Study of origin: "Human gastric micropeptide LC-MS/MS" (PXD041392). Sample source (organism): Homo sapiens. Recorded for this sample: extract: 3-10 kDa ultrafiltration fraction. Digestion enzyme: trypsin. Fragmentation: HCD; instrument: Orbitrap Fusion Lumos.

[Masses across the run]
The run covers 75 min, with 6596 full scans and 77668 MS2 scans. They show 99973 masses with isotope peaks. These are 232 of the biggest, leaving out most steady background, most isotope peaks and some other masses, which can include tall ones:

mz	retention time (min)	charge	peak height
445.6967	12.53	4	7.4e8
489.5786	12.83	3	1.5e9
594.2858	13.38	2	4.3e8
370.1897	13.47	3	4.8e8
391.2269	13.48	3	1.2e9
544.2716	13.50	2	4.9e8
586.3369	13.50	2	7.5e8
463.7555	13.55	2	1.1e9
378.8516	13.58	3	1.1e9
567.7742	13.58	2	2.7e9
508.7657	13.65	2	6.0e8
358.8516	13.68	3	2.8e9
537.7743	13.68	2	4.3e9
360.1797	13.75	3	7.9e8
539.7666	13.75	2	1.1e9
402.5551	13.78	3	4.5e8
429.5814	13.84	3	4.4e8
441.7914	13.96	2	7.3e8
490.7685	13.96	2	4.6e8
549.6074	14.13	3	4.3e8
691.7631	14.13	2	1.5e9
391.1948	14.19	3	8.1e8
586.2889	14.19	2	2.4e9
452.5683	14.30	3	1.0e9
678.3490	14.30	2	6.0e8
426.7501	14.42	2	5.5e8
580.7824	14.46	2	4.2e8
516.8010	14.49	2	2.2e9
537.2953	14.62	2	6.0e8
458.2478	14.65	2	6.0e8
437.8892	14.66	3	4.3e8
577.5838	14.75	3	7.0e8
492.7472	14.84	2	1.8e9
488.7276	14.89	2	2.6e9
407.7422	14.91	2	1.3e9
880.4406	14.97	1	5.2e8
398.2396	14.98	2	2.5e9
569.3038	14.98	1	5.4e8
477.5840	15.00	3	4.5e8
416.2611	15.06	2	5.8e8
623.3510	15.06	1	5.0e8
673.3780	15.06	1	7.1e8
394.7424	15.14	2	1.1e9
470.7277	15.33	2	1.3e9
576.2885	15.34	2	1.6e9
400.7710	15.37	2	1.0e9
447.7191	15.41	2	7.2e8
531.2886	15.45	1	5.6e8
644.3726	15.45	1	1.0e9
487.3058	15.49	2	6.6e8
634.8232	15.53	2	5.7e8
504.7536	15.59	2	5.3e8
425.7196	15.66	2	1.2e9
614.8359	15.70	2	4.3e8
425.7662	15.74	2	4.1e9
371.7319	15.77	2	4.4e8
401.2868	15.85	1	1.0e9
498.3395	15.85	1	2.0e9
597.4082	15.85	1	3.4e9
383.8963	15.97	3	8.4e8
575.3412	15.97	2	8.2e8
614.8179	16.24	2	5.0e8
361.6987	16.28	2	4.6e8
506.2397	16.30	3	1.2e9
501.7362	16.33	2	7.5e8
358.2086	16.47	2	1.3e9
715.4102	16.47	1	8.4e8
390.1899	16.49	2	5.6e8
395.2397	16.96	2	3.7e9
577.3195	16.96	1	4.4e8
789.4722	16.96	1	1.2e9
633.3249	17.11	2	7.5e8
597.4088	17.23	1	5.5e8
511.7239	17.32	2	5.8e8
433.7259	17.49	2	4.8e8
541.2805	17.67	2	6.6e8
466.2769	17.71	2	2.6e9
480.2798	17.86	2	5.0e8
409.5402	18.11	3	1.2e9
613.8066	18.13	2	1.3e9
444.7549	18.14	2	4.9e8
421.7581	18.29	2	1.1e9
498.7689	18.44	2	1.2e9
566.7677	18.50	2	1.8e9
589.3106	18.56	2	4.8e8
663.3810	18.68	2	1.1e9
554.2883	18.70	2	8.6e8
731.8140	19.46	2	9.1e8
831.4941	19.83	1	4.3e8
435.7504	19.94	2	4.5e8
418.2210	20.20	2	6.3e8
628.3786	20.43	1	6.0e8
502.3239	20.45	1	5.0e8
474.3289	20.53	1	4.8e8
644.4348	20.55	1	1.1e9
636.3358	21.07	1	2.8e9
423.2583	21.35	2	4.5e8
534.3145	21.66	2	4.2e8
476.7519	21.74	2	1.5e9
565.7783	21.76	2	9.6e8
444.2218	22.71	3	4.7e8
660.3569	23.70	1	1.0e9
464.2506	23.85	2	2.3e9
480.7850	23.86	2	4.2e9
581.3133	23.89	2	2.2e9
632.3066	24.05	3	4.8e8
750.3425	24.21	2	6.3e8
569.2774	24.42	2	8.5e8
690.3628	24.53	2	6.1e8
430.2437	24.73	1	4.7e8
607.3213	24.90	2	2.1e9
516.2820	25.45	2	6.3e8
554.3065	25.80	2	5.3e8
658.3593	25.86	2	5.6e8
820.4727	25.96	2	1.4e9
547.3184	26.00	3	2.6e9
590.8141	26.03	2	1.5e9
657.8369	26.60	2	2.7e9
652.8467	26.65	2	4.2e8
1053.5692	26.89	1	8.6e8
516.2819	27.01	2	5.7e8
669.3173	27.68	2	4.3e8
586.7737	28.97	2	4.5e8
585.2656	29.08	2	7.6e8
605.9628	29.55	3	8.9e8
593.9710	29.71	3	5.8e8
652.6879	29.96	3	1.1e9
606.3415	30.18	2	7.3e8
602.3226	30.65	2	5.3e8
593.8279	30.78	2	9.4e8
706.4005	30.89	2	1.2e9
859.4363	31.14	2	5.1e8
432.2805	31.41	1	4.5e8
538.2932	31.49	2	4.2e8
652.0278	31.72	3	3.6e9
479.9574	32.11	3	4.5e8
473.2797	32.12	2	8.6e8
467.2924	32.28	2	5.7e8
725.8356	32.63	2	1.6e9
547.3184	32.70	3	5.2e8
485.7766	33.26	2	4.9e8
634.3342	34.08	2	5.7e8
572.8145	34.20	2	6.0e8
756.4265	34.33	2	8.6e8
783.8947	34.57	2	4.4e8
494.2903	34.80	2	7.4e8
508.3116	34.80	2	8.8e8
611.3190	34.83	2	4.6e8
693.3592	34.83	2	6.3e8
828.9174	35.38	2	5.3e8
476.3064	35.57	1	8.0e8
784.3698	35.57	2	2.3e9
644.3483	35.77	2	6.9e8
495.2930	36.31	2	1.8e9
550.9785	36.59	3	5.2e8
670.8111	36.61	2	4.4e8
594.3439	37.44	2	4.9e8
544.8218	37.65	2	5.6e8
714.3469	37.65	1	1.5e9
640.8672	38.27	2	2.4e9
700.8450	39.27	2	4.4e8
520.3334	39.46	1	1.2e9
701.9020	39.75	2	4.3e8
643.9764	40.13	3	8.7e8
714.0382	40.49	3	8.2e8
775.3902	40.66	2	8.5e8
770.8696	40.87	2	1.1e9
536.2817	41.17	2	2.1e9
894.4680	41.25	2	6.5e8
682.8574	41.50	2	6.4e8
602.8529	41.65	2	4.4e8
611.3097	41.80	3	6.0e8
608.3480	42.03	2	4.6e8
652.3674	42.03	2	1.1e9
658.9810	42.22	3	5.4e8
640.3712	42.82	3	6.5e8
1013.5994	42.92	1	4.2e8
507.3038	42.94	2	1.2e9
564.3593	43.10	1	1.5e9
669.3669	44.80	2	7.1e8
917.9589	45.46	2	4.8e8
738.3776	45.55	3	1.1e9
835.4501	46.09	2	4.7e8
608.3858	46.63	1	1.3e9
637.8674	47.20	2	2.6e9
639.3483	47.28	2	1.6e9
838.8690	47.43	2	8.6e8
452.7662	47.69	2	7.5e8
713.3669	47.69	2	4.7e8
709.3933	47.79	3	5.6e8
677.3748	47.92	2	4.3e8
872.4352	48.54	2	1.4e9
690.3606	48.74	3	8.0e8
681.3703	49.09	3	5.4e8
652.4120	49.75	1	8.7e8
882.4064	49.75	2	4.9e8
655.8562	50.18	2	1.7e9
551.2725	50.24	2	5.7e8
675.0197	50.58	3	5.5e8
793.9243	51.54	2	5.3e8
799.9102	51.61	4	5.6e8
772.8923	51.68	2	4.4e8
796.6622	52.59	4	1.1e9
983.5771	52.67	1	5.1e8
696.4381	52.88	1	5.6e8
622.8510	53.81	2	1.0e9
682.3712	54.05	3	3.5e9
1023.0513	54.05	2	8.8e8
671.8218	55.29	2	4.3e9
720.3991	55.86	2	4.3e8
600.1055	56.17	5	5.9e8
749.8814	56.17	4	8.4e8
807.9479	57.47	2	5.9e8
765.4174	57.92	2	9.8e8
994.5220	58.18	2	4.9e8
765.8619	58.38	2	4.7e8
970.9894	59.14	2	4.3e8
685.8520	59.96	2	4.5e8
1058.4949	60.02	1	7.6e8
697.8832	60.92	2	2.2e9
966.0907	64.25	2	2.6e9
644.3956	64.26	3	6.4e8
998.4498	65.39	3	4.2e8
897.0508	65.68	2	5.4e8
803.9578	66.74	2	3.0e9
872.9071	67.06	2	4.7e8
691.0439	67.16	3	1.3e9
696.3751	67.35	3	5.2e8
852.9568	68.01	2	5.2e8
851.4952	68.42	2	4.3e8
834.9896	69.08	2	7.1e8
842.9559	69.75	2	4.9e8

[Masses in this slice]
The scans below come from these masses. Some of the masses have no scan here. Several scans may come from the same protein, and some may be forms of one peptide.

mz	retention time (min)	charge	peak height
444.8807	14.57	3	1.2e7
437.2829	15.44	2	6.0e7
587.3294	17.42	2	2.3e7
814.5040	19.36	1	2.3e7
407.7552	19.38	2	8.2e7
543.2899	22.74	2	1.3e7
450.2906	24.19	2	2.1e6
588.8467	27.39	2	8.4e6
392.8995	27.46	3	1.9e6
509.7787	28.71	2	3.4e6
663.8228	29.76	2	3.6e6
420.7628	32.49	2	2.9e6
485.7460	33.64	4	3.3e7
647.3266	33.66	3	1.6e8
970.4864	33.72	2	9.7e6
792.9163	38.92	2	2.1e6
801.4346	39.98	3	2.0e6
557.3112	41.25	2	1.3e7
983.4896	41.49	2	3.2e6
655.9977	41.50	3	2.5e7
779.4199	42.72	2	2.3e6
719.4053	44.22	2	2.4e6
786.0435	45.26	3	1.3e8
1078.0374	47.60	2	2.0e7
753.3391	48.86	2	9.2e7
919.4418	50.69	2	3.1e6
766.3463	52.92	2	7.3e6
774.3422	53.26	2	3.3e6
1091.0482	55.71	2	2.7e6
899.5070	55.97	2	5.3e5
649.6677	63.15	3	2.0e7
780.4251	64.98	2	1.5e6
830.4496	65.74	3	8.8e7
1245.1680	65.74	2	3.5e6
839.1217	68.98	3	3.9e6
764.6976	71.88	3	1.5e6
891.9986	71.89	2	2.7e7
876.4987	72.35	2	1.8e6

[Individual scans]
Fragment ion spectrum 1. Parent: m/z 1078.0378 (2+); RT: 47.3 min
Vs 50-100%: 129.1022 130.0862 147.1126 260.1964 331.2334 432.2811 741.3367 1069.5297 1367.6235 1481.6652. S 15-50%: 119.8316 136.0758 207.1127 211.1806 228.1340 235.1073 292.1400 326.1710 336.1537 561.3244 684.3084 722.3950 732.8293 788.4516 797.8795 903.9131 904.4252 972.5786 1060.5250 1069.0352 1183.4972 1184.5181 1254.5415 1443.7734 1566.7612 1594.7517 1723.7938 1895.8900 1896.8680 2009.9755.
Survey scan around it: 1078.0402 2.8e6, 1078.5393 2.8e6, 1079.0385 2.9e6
Peak identities: y1 +K at 147.1126; y2 +I at 260.1964; y3 +A at 331.2334; y4 +T at 432.2811; y5 +E at 561.3244; y7 +NI at 788.4516; y9 +AL at 972.5786; y13 at 1443.7734; y13++ at 722.3950; b2 +AY at 235.1073; b3 +T at 336.1537; b10 at 1183.4972; b11 +A at 1254.5415; b12 +L at 1367.6235; b12++ at 684.3084; b13 +N at 1481.6652; b13++ at 741.3367; b14 +I at 1594.7517; b14++ at 797.8795; b15 +E at 1723.7938; b17 +TA at 1895.8900; y1-H2O at 129.1022; y1-NH3 at 130.0862; b13-NH3++ at 732.8293; b16-H2O++ at 903.9131; a2 at 207.1127; a14 at 1566.7612; p-H2O++ at 1069.0352; p-NH3++ at 1069.5297; internal LN at 228.1340; imm Y at 136.0758
Peptide matches:
1. AYTNFDAERDALNIETAIK (very strong, 99%)
Source protein: Annexin A2 (ANXA2, P07355) (or a close relative)

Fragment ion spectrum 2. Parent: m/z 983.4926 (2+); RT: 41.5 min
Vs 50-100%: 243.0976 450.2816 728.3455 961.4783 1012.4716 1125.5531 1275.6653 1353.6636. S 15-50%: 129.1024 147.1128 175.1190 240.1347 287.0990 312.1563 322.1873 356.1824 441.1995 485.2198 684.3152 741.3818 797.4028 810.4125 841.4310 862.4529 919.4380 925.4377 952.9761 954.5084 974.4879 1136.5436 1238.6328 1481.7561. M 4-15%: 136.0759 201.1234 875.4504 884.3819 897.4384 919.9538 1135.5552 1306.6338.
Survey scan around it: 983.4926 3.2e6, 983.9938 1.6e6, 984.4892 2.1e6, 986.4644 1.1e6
Peak identities: y1 +K at 147.1128; y3 +FR at 450.2816; y7 at 810.4125; y8 +D at 925.4377; y9 +S at 1012.4716; y10 +I at 1125.5531; y11 +I at 1238.6328; y12 +D at 1353.6636; y13 +K at 1481.7561; y13++ at 741.3818; y15++ +LE at 862.4529; y16++ +D at 919.9538; b2 +(+26.02)-TD at 243.0976; b3 +L at 356.1824; b4 +E at 485.2198; b6 +KD at 728.3455; b7 +I at 841.4310; b8 +I at 954.5084; y1-H2O at 129.1024; p-H2O++ at 974.4879; internal IS at 201.1234
Peptide matches:
1. (+26.02)-TDLEKDIISDTSGDFRK (strong, 85%)
Source protein: Annexin A2 (ANXA2, P07355) (or a close relative)

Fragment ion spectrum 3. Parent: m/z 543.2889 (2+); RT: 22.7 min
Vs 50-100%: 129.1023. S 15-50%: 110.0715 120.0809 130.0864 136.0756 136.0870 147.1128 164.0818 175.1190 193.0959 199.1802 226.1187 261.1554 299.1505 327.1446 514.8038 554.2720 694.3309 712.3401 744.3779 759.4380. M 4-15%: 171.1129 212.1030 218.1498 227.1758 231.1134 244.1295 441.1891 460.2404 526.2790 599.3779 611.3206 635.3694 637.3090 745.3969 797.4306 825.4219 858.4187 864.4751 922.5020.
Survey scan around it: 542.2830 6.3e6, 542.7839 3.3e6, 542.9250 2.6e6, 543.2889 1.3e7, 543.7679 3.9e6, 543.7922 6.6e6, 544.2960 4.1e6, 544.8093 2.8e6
Peak identities: y1 +K at 147.1128; y2 +N at 261.1554; y8 at 759.4380; y9 +Y at 922.5020; b1 +(+26.02)-H at 164.0818; b2 +Y at 327.1446; b4 +GG at 441.1891; b5 +L at 554.2720; b7 +TG at 712.3401; b8 +L at 825.4219; y1-H2O at 129.1023; y1-NH3 at 130.0864; y2-NH3 at 244.1295; b6-H2O at 637.3090; b7-H2O at 694.3309; a1 at 136.0870; a2 at 299.1505; a5 at 526.2790; a8 at 797.4306; internal GL at 171.1129; imm H at 110.0715; imm Y at 136.0756
Peptide matches:
1. (+26.02)-HYGGLTGLNK (strong, 85%)
Source protein: Phosphoglycerate mutase 1 (PGAM1, P18669) (or a close relative)

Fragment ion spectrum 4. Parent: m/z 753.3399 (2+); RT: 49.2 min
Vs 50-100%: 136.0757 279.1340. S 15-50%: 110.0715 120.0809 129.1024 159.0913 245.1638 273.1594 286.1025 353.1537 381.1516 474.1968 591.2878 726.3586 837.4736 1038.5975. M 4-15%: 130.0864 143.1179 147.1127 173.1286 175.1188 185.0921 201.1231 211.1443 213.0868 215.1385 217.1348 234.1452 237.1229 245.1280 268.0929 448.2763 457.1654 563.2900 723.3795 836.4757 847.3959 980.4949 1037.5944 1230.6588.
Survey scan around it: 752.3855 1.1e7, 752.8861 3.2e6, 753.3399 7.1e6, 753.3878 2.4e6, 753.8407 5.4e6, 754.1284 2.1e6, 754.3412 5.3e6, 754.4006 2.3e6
Peak identities: y2 +PY at 279.1340; b4 at 381.1516; b6 +PL at 591.2878; a4 at 353.1537; a6 at 563.2900; internal PFND at 474.1968; imm H at 110.0715; imm F at 120.0809; imm Y at 136.0757
Peptide matches:
1. DAGHPLYPFNDPY (strong, 90%)
Source protein: Aldo-keto reductase family 1 member A1 (AKR1A1, P14550)

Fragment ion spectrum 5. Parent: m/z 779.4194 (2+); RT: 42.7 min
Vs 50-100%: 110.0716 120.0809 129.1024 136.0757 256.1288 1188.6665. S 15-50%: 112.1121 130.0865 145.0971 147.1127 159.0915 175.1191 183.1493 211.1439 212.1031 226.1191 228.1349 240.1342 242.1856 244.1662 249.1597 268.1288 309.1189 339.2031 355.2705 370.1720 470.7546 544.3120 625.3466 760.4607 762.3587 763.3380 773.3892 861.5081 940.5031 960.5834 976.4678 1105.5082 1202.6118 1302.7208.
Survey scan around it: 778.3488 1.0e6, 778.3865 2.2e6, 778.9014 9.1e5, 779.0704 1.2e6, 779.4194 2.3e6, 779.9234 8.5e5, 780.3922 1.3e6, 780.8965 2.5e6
Peak identities: y1 +K at 147.1127; y8 at 760.4607; y9 +T at 861.5081; y10 +V at 960.5834; y12 +PM at 1188.6665; y13 +N at 1302.7208; b2 +(+26.02)-TQ at 256.1288; b3 +N at 370.1720; y1-H2O at 129.1024; y1-NH3 at 130.0865; a2 at 228.1349
Peptide matches:
1. (+26.02)-TQNPMVTGTSVLGVK (weak, 40%)
Source protein: Proteasome subunit beta type-4 (PSMB4, P28070), if the peptide is right

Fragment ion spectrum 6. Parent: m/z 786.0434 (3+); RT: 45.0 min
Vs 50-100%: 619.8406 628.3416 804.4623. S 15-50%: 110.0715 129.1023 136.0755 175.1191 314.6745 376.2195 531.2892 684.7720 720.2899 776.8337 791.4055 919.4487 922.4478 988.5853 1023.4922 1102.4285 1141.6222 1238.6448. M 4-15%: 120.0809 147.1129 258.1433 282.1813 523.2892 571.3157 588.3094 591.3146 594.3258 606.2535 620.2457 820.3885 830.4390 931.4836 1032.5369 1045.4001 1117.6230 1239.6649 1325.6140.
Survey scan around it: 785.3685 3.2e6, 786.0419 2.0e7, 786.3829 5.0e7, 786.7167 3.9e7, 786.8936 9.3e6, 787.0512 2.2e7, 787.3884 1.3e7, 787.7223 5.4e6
Peak identities: y1 +R at 175.1191; y5 at 531.2892; y6 +P at 628.3416; y6++ at 314.6745; y7 +Y at 791.4055; y8 +M at 922.4478; y9 +T at 1023.4922; y13 at 1325.6140; imm Y at 136.0755
Peptide matches:
1. KD(-18.01)LYANNVMSGGTTMYPGIADR (very weak, 10%)
2. KDLYANNVMSGGT(-18.01)TMYPGIADR (very weak, 10%)
3. KDLYANNVMS(-18.01)GGTTMYPGIADR (very weak, 5%)
These differ only in where the modification sits.
Source protein: Actin, alpha skeletal muscle (ACTA1, P68133), if the peptide is right

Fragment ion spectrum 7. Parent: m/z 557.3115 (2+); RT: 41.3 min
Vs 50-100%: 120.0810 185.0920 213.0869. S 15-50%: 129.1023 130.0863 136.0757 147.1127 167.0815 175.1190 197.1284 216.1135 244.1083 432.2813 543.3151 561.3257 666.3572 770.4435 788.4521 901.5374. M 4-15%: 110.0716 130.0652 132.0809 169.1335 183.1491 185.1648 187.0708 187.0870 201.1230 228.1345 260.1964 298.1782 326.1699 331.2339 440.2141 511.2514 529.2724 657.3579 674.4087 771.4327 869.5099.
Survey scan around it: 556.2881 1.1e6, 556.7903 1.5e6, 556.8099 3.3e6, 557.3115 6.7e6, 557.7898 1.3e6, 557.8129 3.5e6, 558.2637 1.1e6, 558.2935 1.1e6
Relative to scan 1, this peptide measures about 1041.45 Da lighter. Recurring here: scan 1's y1, y2, y3, y4, y5 and y7. Moved by the same mass: scan 1's b11 to 213.0869 (b2 here), b12 to 326.1699 (b3 here), b13 to 440.2141 (b4 here).
Peak identities: y1 +K at 147.1127; y2 +I at 260.1964; y3 +A at 331.2339; y4 +T at 432.2813; y5 +E at 561.3257; y6 +I at 674.4087; y7 +N at 788.4521; y8 +L at 901.5374; b2 +(+26.02)-DA at 213.0869; b3 +L at 326.1699; b4 +N at 440.2141; y1-H2O at 129.1023; y1-NH3 at 130.0863; y5-H2O at 543.3151; y7-H2O at 770.4435; a2 at 185.0920; a3 at 298.1782; internal LN at 228.1345
Peptide matches:
1. (+26.02)-DALNIETAIK (strong, 90%)
Source protein: Annexin A2 (ANXA2, P07355) (or a close relative)

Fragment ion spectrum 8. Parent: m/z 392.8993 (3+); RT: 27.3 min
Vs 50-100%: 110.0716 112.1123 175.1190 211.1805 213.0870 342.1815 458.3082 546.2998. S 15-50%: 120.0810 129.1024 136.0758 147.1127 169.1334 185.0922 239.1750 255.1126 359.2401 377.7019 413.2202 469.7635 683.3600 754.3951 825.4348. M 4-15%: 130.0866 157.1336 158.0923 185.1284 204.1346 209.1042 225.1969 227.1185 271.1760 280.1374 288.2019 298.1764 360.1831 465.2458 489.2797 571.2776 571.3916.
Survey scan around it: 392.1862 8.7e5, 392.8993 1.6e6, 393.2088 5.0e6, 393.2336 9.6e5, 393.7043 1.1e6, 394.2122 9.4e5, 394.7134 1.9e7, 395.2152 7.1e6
Peak identities: y1 +R at 175.1190; y2 +L at 288.2019; y4 +NS at 489.2797; y5 +G at 546.2998; y6 +H at 683.3600; y6++ at 342.1815; y7 +A at 754.3951; y7++ at 377.7019; y8 +A at 825.4348; y8++ at 413.2202; y9++ +I at 469.7635; b2 +(+26.02)-VL at 239.1750; y1-NH3 at 158.0923; y2-NH3 at 271.1760; a2 at 211.1805; internal IA-CO at 157.1336; internal IA at 185.1284; internal AH at 209.1042; imm H at 110.0716
Peptide matches:
1. (+26.02)-VLIAAHGNSLR (strong, 85%)
Source protein: Phosphoglycerate mutase 1 (PGAM1, P18669) (or a close relative)

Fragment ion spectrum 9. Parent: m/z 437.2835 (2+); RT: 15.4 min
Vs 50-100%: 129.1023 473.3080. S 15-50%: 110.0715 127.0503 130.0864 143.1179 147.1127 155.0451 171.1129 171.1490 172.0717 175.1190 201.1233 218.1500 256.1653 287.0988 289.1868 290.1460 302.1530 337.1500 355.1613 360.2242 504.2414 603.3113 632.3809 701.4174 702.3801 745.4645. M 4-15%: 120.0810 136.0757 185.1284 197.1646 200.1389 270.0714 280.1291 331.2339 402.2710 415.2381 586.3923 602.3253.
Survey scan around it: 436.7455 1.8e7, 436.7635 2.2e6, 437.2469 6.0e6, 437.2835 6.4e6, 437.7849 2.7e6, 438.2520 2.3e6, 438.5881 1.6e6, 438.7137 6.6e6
Peak identities: y1 +K at 147.1127; y2 +A at 218.1500; y3 +L at 331.2339; y4 +A at 402.2710; y6 +MV at 632.3809; y7 +L at 745.4645; y1-H2O at 129.1023; y1-NH3 at 130.0864; y2-H2O at 200.1389; y2-NH3 at 201.1233; internal ALA at 256.1653; internal MVA at 302.1530; internal LMVA at 415.2381
Peptide matches:
1. KLMVALAK (very strong, 99%)
Source protein: Annexin A2 (ANXA2, P07355) (or a close relative)

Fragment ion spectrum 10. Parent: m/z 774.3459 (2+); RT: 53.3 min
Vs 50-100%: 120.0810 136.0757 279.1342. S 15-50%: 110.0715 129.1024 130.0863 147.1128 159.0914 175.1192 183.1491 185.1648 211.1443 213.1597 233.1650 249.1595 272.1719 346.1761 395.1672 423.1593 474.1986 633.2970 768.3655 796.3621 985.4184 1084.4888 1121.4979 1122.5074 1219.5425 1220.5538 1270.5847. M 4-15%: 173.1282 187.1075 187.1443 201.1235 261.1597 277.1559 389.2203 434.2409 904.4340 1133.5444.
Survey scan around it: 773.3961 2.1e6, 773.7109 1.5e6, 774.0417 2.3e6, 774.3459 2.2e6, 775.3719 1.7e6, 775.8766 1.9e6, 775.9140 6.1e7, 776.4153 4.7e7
Peak identities: y2 +PY at 279.1342; b4 at 423.1593; b6 +PL at 633.2970; b7 +Y at 796.3621; a4 at 395.1672; a7 at 768.3655; internal PFND at 474.1986; imm H at 110.0715; imm F at 120.0810; imm Y at 136.0757
Peptide matches:
1. (+42.01)-DAGHPLYPFNDPY (very weak, 35%)
Source protein: Aldo-keto reductase family 1 member A1 (AKR1A1, P14550), if the peptide is right

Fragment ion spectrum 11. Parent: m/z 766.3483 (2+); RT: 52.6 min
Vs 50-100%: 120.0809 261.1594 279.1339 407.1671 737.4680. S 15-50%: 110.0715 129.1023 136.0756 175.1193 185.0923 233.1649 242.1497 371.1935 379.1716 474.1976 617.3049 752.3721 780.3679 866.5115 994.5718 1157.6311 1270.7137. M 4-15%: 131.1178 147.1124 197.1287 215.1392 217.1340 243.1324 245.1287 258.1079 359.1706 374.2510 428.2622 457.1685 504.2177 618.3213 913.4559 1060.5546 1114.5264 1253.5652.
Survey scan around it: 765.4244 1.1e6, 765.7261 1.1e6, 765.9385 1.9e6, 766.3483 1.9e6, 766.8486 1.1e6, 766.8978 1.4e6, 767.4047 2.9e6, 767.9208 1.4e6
Peak identities: y2 +PY at 279.1339; b4 at 407.1671; b5 +P at 504.2177; b6 +L at 617.3049; b7 +Y at 780.3679; b11 at 1253.5652; a2 at 185.0923; a4 at 379.1716; a7 at 752.3721; internal PF-CO at 217.1340; internal PF at 245.1287; internal PFN at 359.1706; internal PFND at 474.1976; imm H at 110.0715; imm F at 120.0809; imm Y at 136.0756
Peptide matches:
1. (+26.02)-DAGHPLYPFNDPY (very weak, 35%)
Source protein: Aldo-keto reductase family 1 member A1 (AKR1A1, P14550), if the peptide is right

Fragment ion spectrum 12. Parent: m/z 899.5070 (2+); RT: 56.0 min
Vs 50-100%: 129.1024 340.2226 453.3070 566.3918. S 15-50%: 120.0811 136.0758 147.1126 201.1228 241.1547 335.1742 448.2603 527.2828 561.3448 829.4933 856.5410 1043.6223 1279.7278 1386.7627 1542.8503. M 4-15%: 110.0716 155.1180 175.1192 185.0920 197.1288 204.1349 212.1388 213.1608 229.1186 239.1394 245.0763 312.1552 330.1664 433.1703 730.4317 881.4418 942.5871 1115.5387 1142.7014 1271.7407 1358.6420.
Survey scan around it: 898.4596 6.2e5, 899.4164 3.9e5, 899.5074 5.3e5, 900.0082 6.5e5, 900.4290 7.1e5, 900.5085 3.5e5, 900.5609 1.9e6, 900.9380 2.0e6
Peak identities: y1 +R at 175.1192; y6 at 730.4317; y7 +V at 829.4933; y8 +I at 942.5871; y9 +T at 1043.6223; y10 +V at 1142.7014; y11 +E at 1271.7407; y12 +D at 1386.7627; y14 +GV at 1542.8503; b5 at 527.2828; b2-NH3 at 239.1394; internal EVT-H2O at 312.1552; internal EVT at 330.1664
Peptide matches:
1. (+26.02)-TKGVDEVTIVNILTNR (strong, 85%)
Source protein: Annexin A2 (ANXA2, P07355)

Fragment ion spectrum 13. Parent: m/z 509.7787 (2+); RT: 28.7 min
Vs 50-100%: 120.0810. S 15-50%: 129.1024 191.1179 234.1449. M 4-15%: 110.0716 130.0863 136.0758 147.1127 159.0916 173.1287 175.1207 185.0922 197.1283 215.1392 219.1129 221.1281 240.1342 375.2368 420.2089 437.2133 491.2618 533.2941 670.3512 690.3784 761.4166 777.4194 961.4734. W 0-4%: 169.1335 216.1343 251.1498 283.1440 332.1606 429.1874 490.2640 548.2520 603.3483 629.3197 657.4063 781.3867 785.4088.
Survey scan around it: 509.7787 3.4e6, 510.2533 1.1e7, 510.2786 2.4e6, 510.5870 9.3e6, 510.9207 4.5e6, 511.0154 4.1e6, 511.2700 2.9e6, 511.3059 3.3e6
Peak identities: y1 +R at 175.1207; y3 +SL at 375.2368; y4 +D at 490.2640; y5 +L at 603.3483; y6 +S at 690.3784; y7 +A at 761.4166; b3-H2O at 240.1342
Peptide matches:
1. GSLASLDSLR (strong, 90%)
Source protein: Catenin delta-1 (CTNND1, O60716)
Likely interfering peptide: FATTFYQHLADSK (3+, m/z 510.25): y1 at 147.1127; b2 at 219.1129; y2 at 234.1449; y4 at 420.2089; y5 at 533.2941; y6 at 670.3512; y8 at 961.4734

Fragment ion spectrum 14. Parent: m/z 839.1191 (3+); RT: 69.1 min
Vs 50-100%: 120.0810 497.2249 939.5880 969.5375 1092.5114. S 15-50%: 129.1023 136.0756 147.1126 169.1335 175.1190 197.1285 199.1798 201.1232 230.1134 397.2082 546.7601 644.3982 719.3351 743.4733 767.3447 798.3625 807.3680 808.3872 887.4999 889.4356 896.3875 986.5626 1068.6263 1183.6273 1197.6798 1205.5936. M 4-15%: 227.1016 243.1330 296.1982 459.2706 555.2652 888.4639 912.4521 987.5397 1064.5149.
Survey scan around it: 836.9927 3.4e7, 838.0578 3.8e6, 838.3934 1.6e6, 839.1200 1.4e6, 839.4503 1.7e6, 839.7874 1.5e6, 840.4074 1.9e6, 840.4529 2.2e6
Peak identities: y1 +K at 147.1126; y6 at 644.3982; y7 +V at 743.4733; y9 +PV at 939.5880; y10 +E at 1068.6263; y11 +E at 1197.6798; b4 at 555.2652; b6 +PD at 767.3447; b7 +E at 896.3875; b8++ +P at 497.2249; b9 +V at 1092.5114; b9++ at 546.7601; b10 +L at 1205.5936; y1-H2O at 129.1023; a9 at 1064.5149; internal PVV at 296.1982
Peptide matches:
1. (+26.02)-AWRDPDEPVLLEEPVVLALAEK (strong, 85%)
Source protein: Aldo-keto reductase family 1 member A1 (AKR1A1, P14550)

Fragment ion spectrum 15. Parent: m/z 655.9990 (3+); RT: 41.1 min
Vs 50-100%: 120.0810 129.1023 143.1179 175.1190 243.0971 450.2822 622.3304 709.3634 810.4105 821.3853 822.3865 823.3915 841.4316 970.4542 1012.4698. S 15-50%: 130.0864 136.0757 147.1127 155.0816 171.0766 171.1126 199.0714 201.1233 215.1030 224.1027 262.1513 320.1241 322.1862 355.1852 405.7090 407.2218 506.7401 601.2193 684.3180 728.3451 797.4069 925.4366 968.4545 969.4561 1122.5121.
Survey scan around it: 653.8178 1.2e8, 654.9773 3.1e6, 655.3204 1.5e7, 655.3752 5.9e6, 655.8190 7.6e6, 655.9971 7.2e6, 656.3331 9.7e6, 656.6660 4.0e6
The same neutral mass as scan 2, at another charge and at about the same time. Shared peaks include that scan's b2, b6, b7, y1, y3, y7, y8 and y9.
Peak identities: y1 +K at 147.1127; y3 +FR at 450.2822; y5 +GD at 622.3304; y6 +S at 709.3634; y6++ at 355.1852; y7 +T at 810.4105; y7++ at 405.7090; y8 +D at 925.4366; y9 +S at 1012.4698; y9++ at 506.7401; b2 +(+26.02)-TD at 243.0971; b6 at 728.3451; b7 +I at 841.4316; y1-H2O at 129.1023; y1-NH3 at 130.0864; a2 at 215.1030; internal IS at 201.1233; internal GDF at 320.1241; imm F at 120.0810
Peptide matches:
1. (+26.02)-TDLEKDIISDTSGDFRK (strong, 85%)
Source protein: Annexin A2 (ANXA2, P07355) (or a close relative)

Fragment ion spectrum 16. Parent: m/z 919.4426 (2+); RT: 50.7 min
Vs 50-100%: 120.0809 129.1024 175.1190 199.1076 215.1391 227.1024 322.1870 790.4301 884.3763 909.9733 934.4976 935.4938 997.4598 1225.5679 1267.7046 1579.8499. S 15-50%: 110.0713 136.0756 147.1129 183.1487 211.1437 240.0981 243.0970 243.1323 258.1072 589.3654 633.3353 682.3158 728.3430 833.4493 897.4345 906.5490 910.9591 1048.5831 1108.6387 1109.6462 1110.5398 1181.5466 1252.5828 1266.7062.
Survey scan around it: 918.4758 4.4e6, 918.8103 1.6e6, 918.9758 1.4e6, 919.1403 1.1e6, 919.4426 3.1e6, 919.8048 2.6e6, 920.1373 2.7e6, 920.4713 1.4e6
Against scan 2, this peptide measures about 128.10 Da lighter. Recurring here: scan 2's b2 and b6. Moved by the same mass: scan 2's y3 to 322.1870 (y2 here), y7 to 682.3158 (y6 here), y9 to 884.3763 (y8 here), y10 to 997.4598 (y9 here), y11 to 1110.5398 (y10 here).
Peak identities: y1 +R at 175.1190; y2 +F at 322.1870; y6 at 682.3158; y8 +SD at 884.3763; y9 +I at 997.4598; y10 +I at 1110.5398; y11 +D at 1225.5679; b2 +(+26.02)-TD at 243.0970; b6 at 728.3430; imm F at 120.0809
Peptide matches:
1. (+26.02)-TDLEKDIISDTSGDFR (strong, 85%)
Source protein: Annexin A2 (ANXA2, P07355) (or a close relative)

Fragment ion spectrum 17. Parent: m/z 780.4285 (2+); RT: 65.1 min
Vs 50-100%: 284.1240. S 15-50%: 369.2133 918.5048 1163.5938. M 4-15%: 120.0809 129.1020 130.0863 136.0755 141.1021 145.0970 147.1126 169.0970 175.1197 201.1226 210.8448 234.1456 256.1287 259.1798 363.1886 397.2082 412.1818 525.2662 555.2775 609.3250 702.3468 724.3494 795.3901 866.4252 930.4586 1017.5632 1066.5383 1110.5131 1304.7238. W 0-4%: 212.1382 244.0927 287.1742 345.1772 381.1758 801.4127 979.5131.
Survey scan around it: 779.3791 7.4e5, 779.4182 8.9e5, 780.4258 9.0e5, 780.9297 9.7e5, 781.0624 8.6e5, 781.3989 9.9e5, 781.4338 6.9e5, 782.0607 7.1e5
Peak identities: y1 +R at 175.1197; y8 at 918.5048; y9 +V at 1017.5632; y12 +SSL at 1304.7238; b2 +(+26.02)-TQ at 256.1287; b4-H2O at 412.1818; b5-H2O at 525.2662; imm F at 120.0809
Peptide matches:
1. (+26.02)-TQSSLVPALTDFVR (weak, 40%)
Source protein: Protein CutA (CUTA, O60888), if the peptide is right

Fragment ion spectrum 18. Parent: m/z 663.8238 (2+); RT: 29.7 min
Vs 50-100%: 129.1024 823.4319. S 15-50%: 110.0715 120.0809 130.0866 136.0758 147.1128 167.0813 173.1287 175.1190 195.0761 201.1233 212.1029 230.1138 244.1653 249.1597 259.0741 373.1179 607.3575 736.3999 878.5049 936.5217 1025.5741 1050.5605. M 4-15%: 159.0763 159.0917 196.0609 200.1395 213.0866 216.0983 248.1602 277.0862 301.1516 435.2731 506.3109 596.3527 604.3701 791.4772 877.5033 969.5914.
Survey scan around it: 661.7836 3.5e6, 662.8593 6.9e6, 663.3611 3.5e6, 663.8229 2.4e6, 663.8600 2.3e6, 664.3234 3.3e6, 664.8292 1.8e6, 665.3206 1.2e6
Peak identities: y1 +R at 175.1190; y3 +FI at 435.2731; y4 +A at 506.3109; y5 +T at 607.3575; y6 +E at 736.3999; y7 +S at 823.4319; y8 +L at 936.5217; y9 +N at 1050.5605; b2 +EM(+15.99) at 277.0862; b2-CH4SO at 213.0866; b2-H2O at 259.0741; b3-H2O at 373.1179; internal LS-CO at 173.1287; internal LS at 201.1233; imm F at 120.0809
Peptide matches:
1. EM(+15.99)NLSETAFIR (very strong, 99%)
Source protein: Phenazine biosynthesis-like domain-containing protein (PBLD, P30039)
Likely interfering peptide: ASAAFSSVGSVITK (2+, m/z 662.86): y1 at 147.1128; b2 at 159.0763; b3 at 230.1138; y2 at 248.1602; b4 at 301.1516; y6 at 604.3701; y9 at 877.5033

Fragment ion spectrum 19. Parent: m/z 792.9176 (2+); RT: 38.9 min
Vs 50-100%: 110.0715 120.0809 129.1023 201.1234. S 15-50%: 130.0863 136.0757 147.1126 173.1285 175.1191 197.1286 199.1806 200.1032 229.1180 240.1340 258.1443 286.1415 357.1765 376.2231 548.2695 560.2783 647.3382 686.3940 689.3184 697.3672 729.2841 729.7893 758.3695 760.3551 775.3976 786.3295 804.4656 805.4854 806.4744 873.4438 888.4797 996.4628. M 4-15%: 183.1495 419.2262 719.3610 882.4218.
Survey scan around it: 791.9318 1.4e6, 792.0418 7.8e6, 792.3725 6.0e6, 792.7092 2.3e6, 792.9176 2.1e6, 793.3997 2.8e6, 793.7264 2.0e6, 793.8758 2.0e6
Peak identities: y1 +K at 147.1126; y4 +NTG at 419.2262; y5 +E at 548.2695; y6 +V at 647.3382; y7 +Q at 775.3976; y8 +L at 888.4797; b2 +(+26.02)-VN at 240.1340; y1-H2O at 129.1023; y1-NH3 at 130.0863; y7-NH3 at 758.3695
Peptide matches:
1. (+26.02)-VNTENLLQVENTGK (strong, 85%)
Source protein: Phenazine biosynthesis-like domain-containing protein (PBLD, P30039)

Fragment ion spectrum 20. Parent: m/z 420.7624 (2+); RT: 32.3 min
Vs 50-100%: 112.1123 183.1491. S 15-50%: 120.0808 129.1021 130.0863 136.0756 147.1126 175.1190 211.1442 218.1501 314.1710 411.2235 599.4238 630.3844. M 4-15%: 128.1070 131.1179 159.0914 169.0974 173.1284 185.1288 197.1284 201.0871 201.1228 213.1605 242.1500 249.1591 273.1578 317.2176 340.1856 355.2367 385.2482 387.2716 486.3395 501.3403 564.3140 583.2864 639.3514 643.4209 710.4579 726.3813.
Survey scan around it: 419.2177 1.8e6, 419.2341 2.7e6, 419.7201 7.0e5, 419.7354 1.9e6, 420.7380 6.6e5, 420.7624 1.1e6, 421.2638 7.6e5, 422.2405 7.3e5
Peak identities: y1 +K at 147.1126; y2 +A at 218.1501; y3 +V at 317.2176; y5 +AL at 501.3403; y6 +E at 630.3844; b2 +(+26.02)-AL at 211.1442; b3 +E at 340.1856; b4 +A at 411.2235; y1-H2O at 129.1021; y1-NH3 at 130.0863; y2-NH3 at 201.1228; a2 at 183.1491; internal AL at 185.1288; internal EA at 201.0871; internal LV at 213.1605; internal LEA at 314.1710; internal ALVA at 355.2367
Peptide matches:
1. (+26.02)-ALEALVAK (strong, 90%)
Source protein: Aldo-keto reductase family 1 member A1 (AKR1A1, P14550)

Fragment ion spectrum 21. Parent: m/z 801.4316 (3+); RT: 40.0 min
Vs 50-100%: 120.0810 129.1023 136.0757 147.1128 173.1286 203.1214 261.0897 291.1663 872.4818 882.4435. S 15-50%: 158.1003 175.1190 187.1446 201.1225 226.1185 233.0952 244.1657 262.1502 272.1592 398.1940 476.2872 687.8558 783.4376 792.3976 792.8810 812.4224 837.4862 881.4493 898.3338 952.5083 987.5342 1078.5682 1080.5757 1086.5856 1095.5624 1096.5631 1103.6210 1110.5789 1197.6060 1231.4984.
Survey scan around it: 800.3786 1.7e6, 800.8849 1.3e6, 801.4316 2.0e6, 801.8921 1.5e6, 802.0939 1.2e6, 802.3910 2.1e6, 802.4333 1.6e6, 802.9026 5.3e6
Peak identities: y1 +K at 147.1128; y8 at 987.5342; y15++ at 872.4818; y19++ at 1086.5856; y1-H2O at 129.1023; a2 at 203.1214
Peptide matches:
1. MVNSNLASVEELKEIDVEVRK (weak, 60%)
Source protein: Pyruvate dehydrogenase E1 component subunit alpha, somatic form, mitochondrial (PDHA1, P08559), if the peptide is right

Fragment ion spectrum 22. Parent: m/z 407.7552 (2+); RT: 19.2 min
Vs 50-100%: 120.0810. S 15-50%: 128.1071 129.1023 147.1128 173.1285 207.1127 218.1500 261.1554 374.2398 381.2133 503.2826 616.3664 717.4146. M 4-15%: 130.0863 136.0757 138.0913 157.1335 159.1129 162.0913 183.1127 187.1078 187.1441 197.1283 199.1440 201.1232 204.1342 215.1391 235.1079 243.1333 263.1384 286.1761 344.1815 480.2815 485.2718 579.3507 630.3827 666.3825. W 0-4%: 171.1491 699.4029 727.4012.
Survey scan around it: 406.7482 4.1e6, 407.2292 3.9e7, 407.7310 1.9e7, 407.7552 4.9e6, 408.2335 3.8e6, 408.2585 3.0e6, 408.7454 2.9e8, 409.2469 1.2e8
Relative to scan 20, this peptide measures about 26.01 Da lighter. Shared peaks include that scan's y1, y2 and y6.
Peak identities: y1 +K at 147.1128; y2 +A at 218.1500; y6 at 630.3827; y1-H2O at 129.1023; y1-NH3 at 130.0863; y2-NH3 at 201.1232; b5-H2O at 480.2815; b6-H2O at 579.3507; a2 at 157.1335; a3 at 286.1761
Peptide matches:
1. ALEALVAK (strong, 90%)
Source protein: Aldo-keto reductase family 1 member A1 (AKR1A1, P14550)

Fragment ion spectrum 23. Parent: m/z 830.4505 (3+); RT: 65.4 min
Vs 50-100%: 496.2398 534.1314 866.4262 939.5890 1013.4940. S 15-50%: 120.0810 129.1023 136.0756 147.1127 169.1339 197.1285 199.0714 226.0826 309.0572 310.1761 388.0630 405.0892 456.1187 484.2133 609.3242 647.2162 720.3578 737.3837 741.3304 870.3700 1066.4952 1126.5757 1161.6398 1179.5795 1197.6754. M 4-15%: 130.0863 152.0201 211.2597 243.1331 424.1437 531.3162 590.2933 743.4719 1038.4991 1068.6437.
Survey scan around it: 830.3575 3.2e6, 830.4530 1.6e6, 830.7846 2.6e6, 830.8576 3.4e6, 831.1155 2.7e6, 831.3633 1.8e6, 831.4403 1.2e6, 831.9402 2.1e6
Compared with scan 14, this peptide measures about 26.01 Da lighter. The peaks in common include that scan's y1, y7, y9, y10 and y11. Moved by the same mass, divided by the ion's charge: that scan's b6 to 741.3304, b7 to 870.3700, b8++ to 484.2133, b9 to 1066.4952, b10 to 1179.5795.
Peak identities: y1 +K at 147.1127; y5 at 531.3162; y7 +VL at 743.4719; y9 +PV at 939.5890; y10 +E at 1068.6437; y11 +E at 1197.6754; b6 at 741.3304; b7 +E at 870.3700; b8++ +P at 484.2133; b9 +V at 1066.4952; b10 +L at 1179.5795; b10++ at 590.2933; y1-H2O at 129.1023; y1-NH3 at 130.0863; a9 at 1038.4991
Peptide matches:
1. AWRDPDEPVLLEEPVVLALAEK (very strong, 99%)
Source protein: Aldo-keto reductase family 1 member A1 (AKR1A1, P14550)

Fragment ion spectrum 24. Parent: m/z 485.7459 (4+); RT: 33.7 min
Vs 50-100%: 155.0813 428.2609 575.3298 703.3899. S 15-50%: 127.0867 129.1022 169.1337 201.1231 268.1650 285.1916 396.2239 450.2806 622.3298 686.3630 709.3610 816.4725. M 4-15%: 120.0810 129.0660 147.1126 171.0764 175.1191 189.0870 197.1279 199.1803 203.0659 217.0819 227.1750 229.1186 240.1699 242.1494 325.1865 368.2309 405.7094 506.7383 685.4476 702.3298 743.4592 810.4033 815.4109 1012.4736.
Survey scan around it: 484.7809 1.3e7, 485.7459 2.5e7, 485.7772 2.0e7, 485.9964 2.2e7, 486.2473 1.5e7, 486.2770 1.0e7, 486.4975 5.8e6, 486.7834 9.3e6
Against scan 2, this peptide measures about 26.02 Da lighter. The peaks in common include scan 2's y1, y3, y7 and y9. Moved by the same mass: scan 2's b2 to 217.0819, b6 to 702.3298, b7 to 815.4109.
Peak identities: y1 +K at 147.1126; y3 +FR at 450.2806; y5 +GD at 622.3298; y6 +S at 709.3610; y7 +T at 810.4033; y7++ at 405.7094; y9 +SD at 1012.4736; y9++ at 506.7383; b2 +TD at 217.0819; b6 at 702.3298; b7 +I at 815.4109; y1-H2O at 129.1022; a2 at 189.0870; imm F at 120.0810
Peptide matches:
1. TDLEKDIISDTSGDFRK (very strong, 99%)
Source protein: Annexin A2 (ANXA2, P07355) (or a close relative)

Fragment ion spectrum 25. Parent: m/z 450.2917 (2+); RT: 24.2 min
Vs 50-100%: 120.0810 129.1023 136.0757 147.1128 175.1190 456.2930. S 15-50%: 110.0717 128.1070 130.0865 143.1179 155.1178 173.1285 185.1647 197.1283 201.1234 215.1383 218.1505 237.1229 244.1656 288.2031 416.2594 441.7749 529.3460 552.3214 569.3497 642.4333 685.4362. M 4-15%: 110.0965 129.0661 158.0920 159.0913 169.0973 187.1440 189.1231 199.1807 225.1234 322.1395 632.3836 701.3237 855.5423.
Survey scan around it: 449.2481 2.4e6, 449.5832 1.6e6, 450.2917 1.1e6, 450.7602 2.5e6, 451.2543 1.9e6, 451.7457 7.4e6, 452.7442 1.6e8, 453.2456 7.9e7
Relative to scan 9, the neutral mass is about 26.02 Da heavier. Recurring here: that scan's y1, y2 and y6.
Peak identities: y1 +K at 147.1128; y2 +A at 218.1505; y6 at 632.3836; b1 +(+26.02)-K at 155.1178; b5 at 569.3497; y1-H2O at 129.1023; y1-NH3 at 130.0865; y2-NH3 at 201.1234; b5-NH3 at 552.3214; p-NH3++ at 441.7749
Peptide matches:
1. (+26.02)-KLMVALAK (strong, 85%)
Source protein: Annexin A2 (ANXA2, P07355) (or a close relative)

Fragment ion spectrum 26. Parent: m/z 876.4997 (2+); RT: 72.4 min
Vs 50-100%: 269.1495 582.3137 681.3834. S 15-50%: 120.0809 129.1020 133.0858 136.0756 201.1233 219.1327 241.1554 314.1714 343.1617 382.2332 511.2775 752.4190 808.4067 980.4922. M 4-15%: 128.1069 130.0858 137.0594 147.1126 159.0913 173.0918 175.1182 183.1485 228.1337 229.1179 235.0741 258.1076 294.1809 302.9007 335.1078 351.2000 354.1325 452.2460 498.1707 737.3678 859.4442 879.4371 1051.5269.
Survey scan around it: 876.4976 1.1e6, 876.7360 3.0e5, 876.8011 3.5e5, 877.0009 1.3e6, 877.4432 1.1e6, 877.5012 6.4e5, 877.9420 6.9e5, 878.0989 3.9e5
Peak identities: y2 +SL at 219.1327; b2 +(+26.02)-IE at 269.1495; b3 +I at 382.2332; b4 +E at 511.2775; b5 +A at 582.3137; b6 +V at 681.3834; b7 +A at 752.4190; y2-H2O at 201.1233; a2 at 241.1554; internal TA at 173.0918; internal IEA at 314.1714
Peptide matches:
1. (+26.02)-IEIEAVAIQGPLTTASL (weak, 40%)
Source protein: 2-iminobutanoate/2-iminopropanoate deaminase (RIDA, P52758), if the peptide is right

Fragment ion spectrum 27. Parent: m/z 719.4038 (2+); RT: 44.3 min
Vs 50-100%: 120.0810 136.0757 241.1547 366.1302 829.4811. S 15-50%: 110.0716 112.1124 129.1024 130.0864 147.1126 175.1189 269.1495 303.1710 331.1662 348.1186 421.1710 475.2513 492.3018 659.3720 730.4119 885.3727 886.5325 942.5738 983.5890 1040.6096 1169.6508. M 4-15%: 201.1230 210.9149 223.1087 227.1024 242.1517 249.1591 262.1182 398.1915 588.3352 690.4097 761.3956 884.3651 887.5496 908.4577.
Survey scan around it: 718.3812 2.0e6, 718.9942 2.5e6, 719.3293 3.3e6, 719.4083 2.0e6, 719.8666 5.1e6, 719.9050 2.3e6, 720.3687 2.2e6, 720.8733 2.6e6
Peak identities: y1 +R at 175.1189; y6 at 690.4097; y8 +PV at 886.5325; y9 +P at 983.5890; y9++ at 492.3018; y10 +G at 1040.6096; y11 +E at 1169.6508; b2 +(+26.02)-LE at 269.1495; b3 +E at 398.1915; a1 at 112.1124; a2 at 241.1547
Peptide matches:
1. (+26.02)-LEEGPPVTTVLTR (moderate, 70%)
Source protein: Pyruvate dehydrogenase E1 component subunit alpha, somatic form, mitochondrial (PDHA1, P08559) (or a close relative), if the peptide is right

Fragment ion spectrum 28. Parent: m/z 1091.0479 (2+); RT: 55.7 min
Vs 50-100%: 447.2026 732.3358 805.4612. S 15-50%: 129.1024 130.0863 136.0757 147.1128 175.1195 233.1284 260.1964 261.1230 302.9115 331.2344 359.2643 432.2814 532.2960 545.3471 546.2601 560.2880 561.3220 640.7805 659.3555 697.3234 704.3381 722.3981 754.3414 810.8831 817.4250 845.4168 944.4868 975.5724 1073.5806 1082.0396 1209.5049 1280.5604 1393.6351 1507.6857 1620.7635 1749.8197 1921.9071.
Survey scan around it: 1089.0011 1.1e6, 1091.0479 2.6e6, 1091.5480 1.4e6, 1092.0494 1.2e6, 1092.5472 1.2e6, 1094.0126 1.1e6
Peak identities: y1 +K at 147.1128; y2 +I at 260.1964; y3 +A at 331.2344; y4 +T at 432.2814; y5 +E at 561.3220; y13++ at 722.3981; b2 +(+26.02)-AY at 261.1230; b10 at 1209.5049; b11 +A at 1280.5604; b11++ at 640.7805; b12 +L at 1393.6351; b12++ at 697.3234; b13 +N at 1507.6857; b13++ at 754.3414; b14 +I at 1620.7635; b14++ at 810.8831; b15 +E at 1749.8197; b17 +TA at 1921.9071; y1-H2O at 129.1024; y1-NH3 at 130.0863; a2 at 233.1284; p-H2O++ at 1082.0396; imm Y at 136.0757
Peptide matches:
1. (+26.02)-AYTNFDAERDALNIETAIK (very weak, 35%)
Source protein: Annexin A2 (ANXA2, P07355) (or a close relative), if the peptide is right

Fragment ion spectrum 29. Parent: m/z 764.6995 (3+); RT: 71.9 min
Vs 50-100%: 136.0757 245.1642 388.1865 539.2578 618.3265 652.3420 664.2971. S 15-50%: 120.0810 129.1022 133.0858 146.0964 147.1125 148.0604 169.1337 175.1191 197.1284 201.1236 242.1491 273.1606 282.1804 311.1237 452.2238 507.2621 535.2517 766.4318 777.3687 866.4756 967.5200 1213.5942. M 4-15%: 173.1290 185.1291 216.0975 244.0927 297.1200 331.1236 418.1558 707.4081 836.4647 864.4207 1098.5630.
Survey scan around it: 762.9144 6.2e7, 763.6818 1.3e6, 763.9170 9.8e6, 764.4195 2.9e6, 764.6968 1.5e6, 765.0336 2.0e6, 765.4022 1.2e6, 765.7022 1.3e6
Peak identities: y1 +R at 175.1191; y3 +YN at 452.2238; y4 +S at 539.2578; y5 +L at 652.3420; y7 +TL at 866.4756; y8 +T at 967.5200; y9 +M at 1098.5630; y10 +D at 1213.5942; b2 +(+26.02)-VF at 273.1606; b3 +D at 388.1865; b4 +F at 535.2517; b5 +E at 664.2971; b7 +LS at 864.4207; a2 at 245.1642; a4 at 507.2621; internal LS-CO at 173.1290; internal LS at 201.1236; internal SQ at 216.0975; internal QD at 244.0927; internal SQD at 331.1236; internal SSQD at 418.1558; imm F at 120.0810; imm Y at 136.0757
Peptide matches:
1. (+26.02)-VFDFELSSQDMTTLLSYNR (strong, 90%)
Source protein: Aldo-keto reductase family 1 member B1 (AKR1B1, P15121)

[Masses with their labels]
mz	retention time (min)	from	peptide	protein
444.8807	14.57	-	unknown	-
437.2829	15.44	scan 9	KLMVALAK	ANXA2 (or a close relative)
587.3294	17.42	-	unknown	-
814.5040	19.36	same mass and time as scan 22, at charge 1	ALEALVAK	AKR1A1
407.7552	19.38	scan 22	ALEALVAK	AKR1A1
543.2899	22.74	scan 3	(+26.02)-HYGGLTGLNK	PGAM1 (or a close relative)
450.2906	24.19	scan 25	(+26.02)-KLMVALAK	ANXA2 (or a close relative)
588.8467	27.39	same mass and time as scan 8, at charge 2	(+26.02)-VLIAAHGNSLR	PGAM1 (or a close relative)
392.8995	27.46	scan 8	(+26.02)-VLIAAHGNSLR	PGAM1 (or a close relative)
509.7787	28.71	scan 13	GSLASLDSLR	CTNND1
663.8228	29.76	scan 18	EM(+15.99)NLSETAFIR	PBLD
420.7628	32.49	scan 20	(+26.02)-ALEALVAK	AKR1A1
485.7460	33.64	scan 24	TDLEKDIISDTSGDFRK	ANXA2 (or a close relative)
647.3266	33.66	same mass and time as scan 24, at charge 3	TDLEKDIISDTSGDFRK	ANXA2 (or a close relative)
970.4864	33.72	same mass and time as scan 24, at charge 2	TDLEKDIISDTSGDFRK	ANXA2 (or a close relative)
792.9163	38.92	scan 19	(+26.02)-VNTENLLQVENTGK	PBLD
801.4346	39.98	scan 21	MVNSNLASVEELKEIDVEVRK (uncertain)	PDHA1, if the peptide is right
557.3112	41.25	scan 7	(+26.02)-DALNIETAIK	ANXA2 (or a close relative)
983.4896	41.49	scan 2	(+26.02)-TDLEKDIISDTSGDFRK	ANXA2 (or a close relative)
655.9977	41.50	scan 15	(+26.02)-TDLEKDIISDTSGDFRK	ANXA2 (or a close relative)
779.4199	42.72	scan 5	(+26.02)-TQNPMVTGTSVLGVK (only a guess)	PSMB4, if the peptide is right
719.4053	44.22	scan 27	(+26.02)-LEEGPPVTTVLTR (uncertain)	PDHA1 (or a close relative), if the peptide is right
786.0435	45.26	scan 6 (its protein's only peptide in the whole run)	KD(-18.01)LYANNVMSGGTTMYPGIADR (only a guess)	ACTA1, if the peptide is right (rests on one peptide)
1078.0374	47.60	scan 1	AYTNFDAERDALNIETAIK	ANXA2 (or a close relative)
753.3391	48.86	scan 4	DAGHPLYPFNDPY	AKR1A1
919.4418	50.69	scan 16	(+26.02)-TDLEKDIISDTSGDFR	ANXA2 (or a close relative)
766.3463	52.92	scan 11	(+26.02)-DAGHPLYPFNDPY (only a guess)	AKR1A1, if the peptide is right
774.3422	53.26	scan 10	(+42.01)-DAGHPLYPFNDPY (only a guess)	AKR1A1, if the peptide is right
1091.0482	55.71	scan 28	(+26.02)-AYTNFDAERDALNIETAIK (only a guess)	ANXA2 (or a close relative), if the peptide is right
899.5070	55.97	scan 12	(+26.02)-TKGVDEVTIVNILTNR	ANXA2
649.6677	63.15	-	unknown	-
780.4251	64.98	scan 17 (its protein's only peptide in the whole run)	(+26.02)-TQSSLVPALTDFVR (only a guess)	CUTA, if the peptide is right (rests on one peptide)
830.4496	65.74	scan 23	AWRDPDEPVLLEEPVVLALAEK	AKR1A1
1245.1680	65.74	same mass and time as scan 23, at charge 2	AWRDPDEPVLLEEPVVLALAEK	AKR1A1
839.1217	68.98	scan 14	(+26.02)-AWRDPDEPVLLEEPVVLALAEK	AKR1A1
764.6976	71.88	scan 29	(+26.02)-VFDFELSSQDMTTLLSYNR	AKR1B1
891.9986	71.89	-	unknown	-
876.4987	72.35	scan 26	(+26.02)-IEIEAVAIQGPLTTASL (only a guess)	RIDA, if the peptide is right

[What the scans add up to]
- Scans 1, 2, 7, 9, 12, 15, 16, 24 and 25: 6 peptides of Annexin A2 (ANXA2, P07355). These scans cover residues 29-63 and 153-176 of its 339 residues. 5 of the peptides could also come from a close relative. Scan 28 may belong here too.
- Scans 3 and 8: 2 peptides of Phosphoglycerate mutase 1 (PGAM1, P18669). These scans cover residues 91-100 and 181-191 of its 254 residues. Each could also come from a close relative.
- Scans 4, 14, 20, 22 and 23: 3 peptides of Aldo-keto reductase family 1 member A1 (AKR1A1, P14550). These scans cover residues 146-153, 219-240 and 313-325 of its 325 residues. Scans 10 and 11 may belong here too.
- Scans 18 and 19: 2 peptides of Phenazine biosynthesis-like domain-containing protein (PBLD, P30039). These scans cover residues 41-51 and 179-192 of its 288 residues.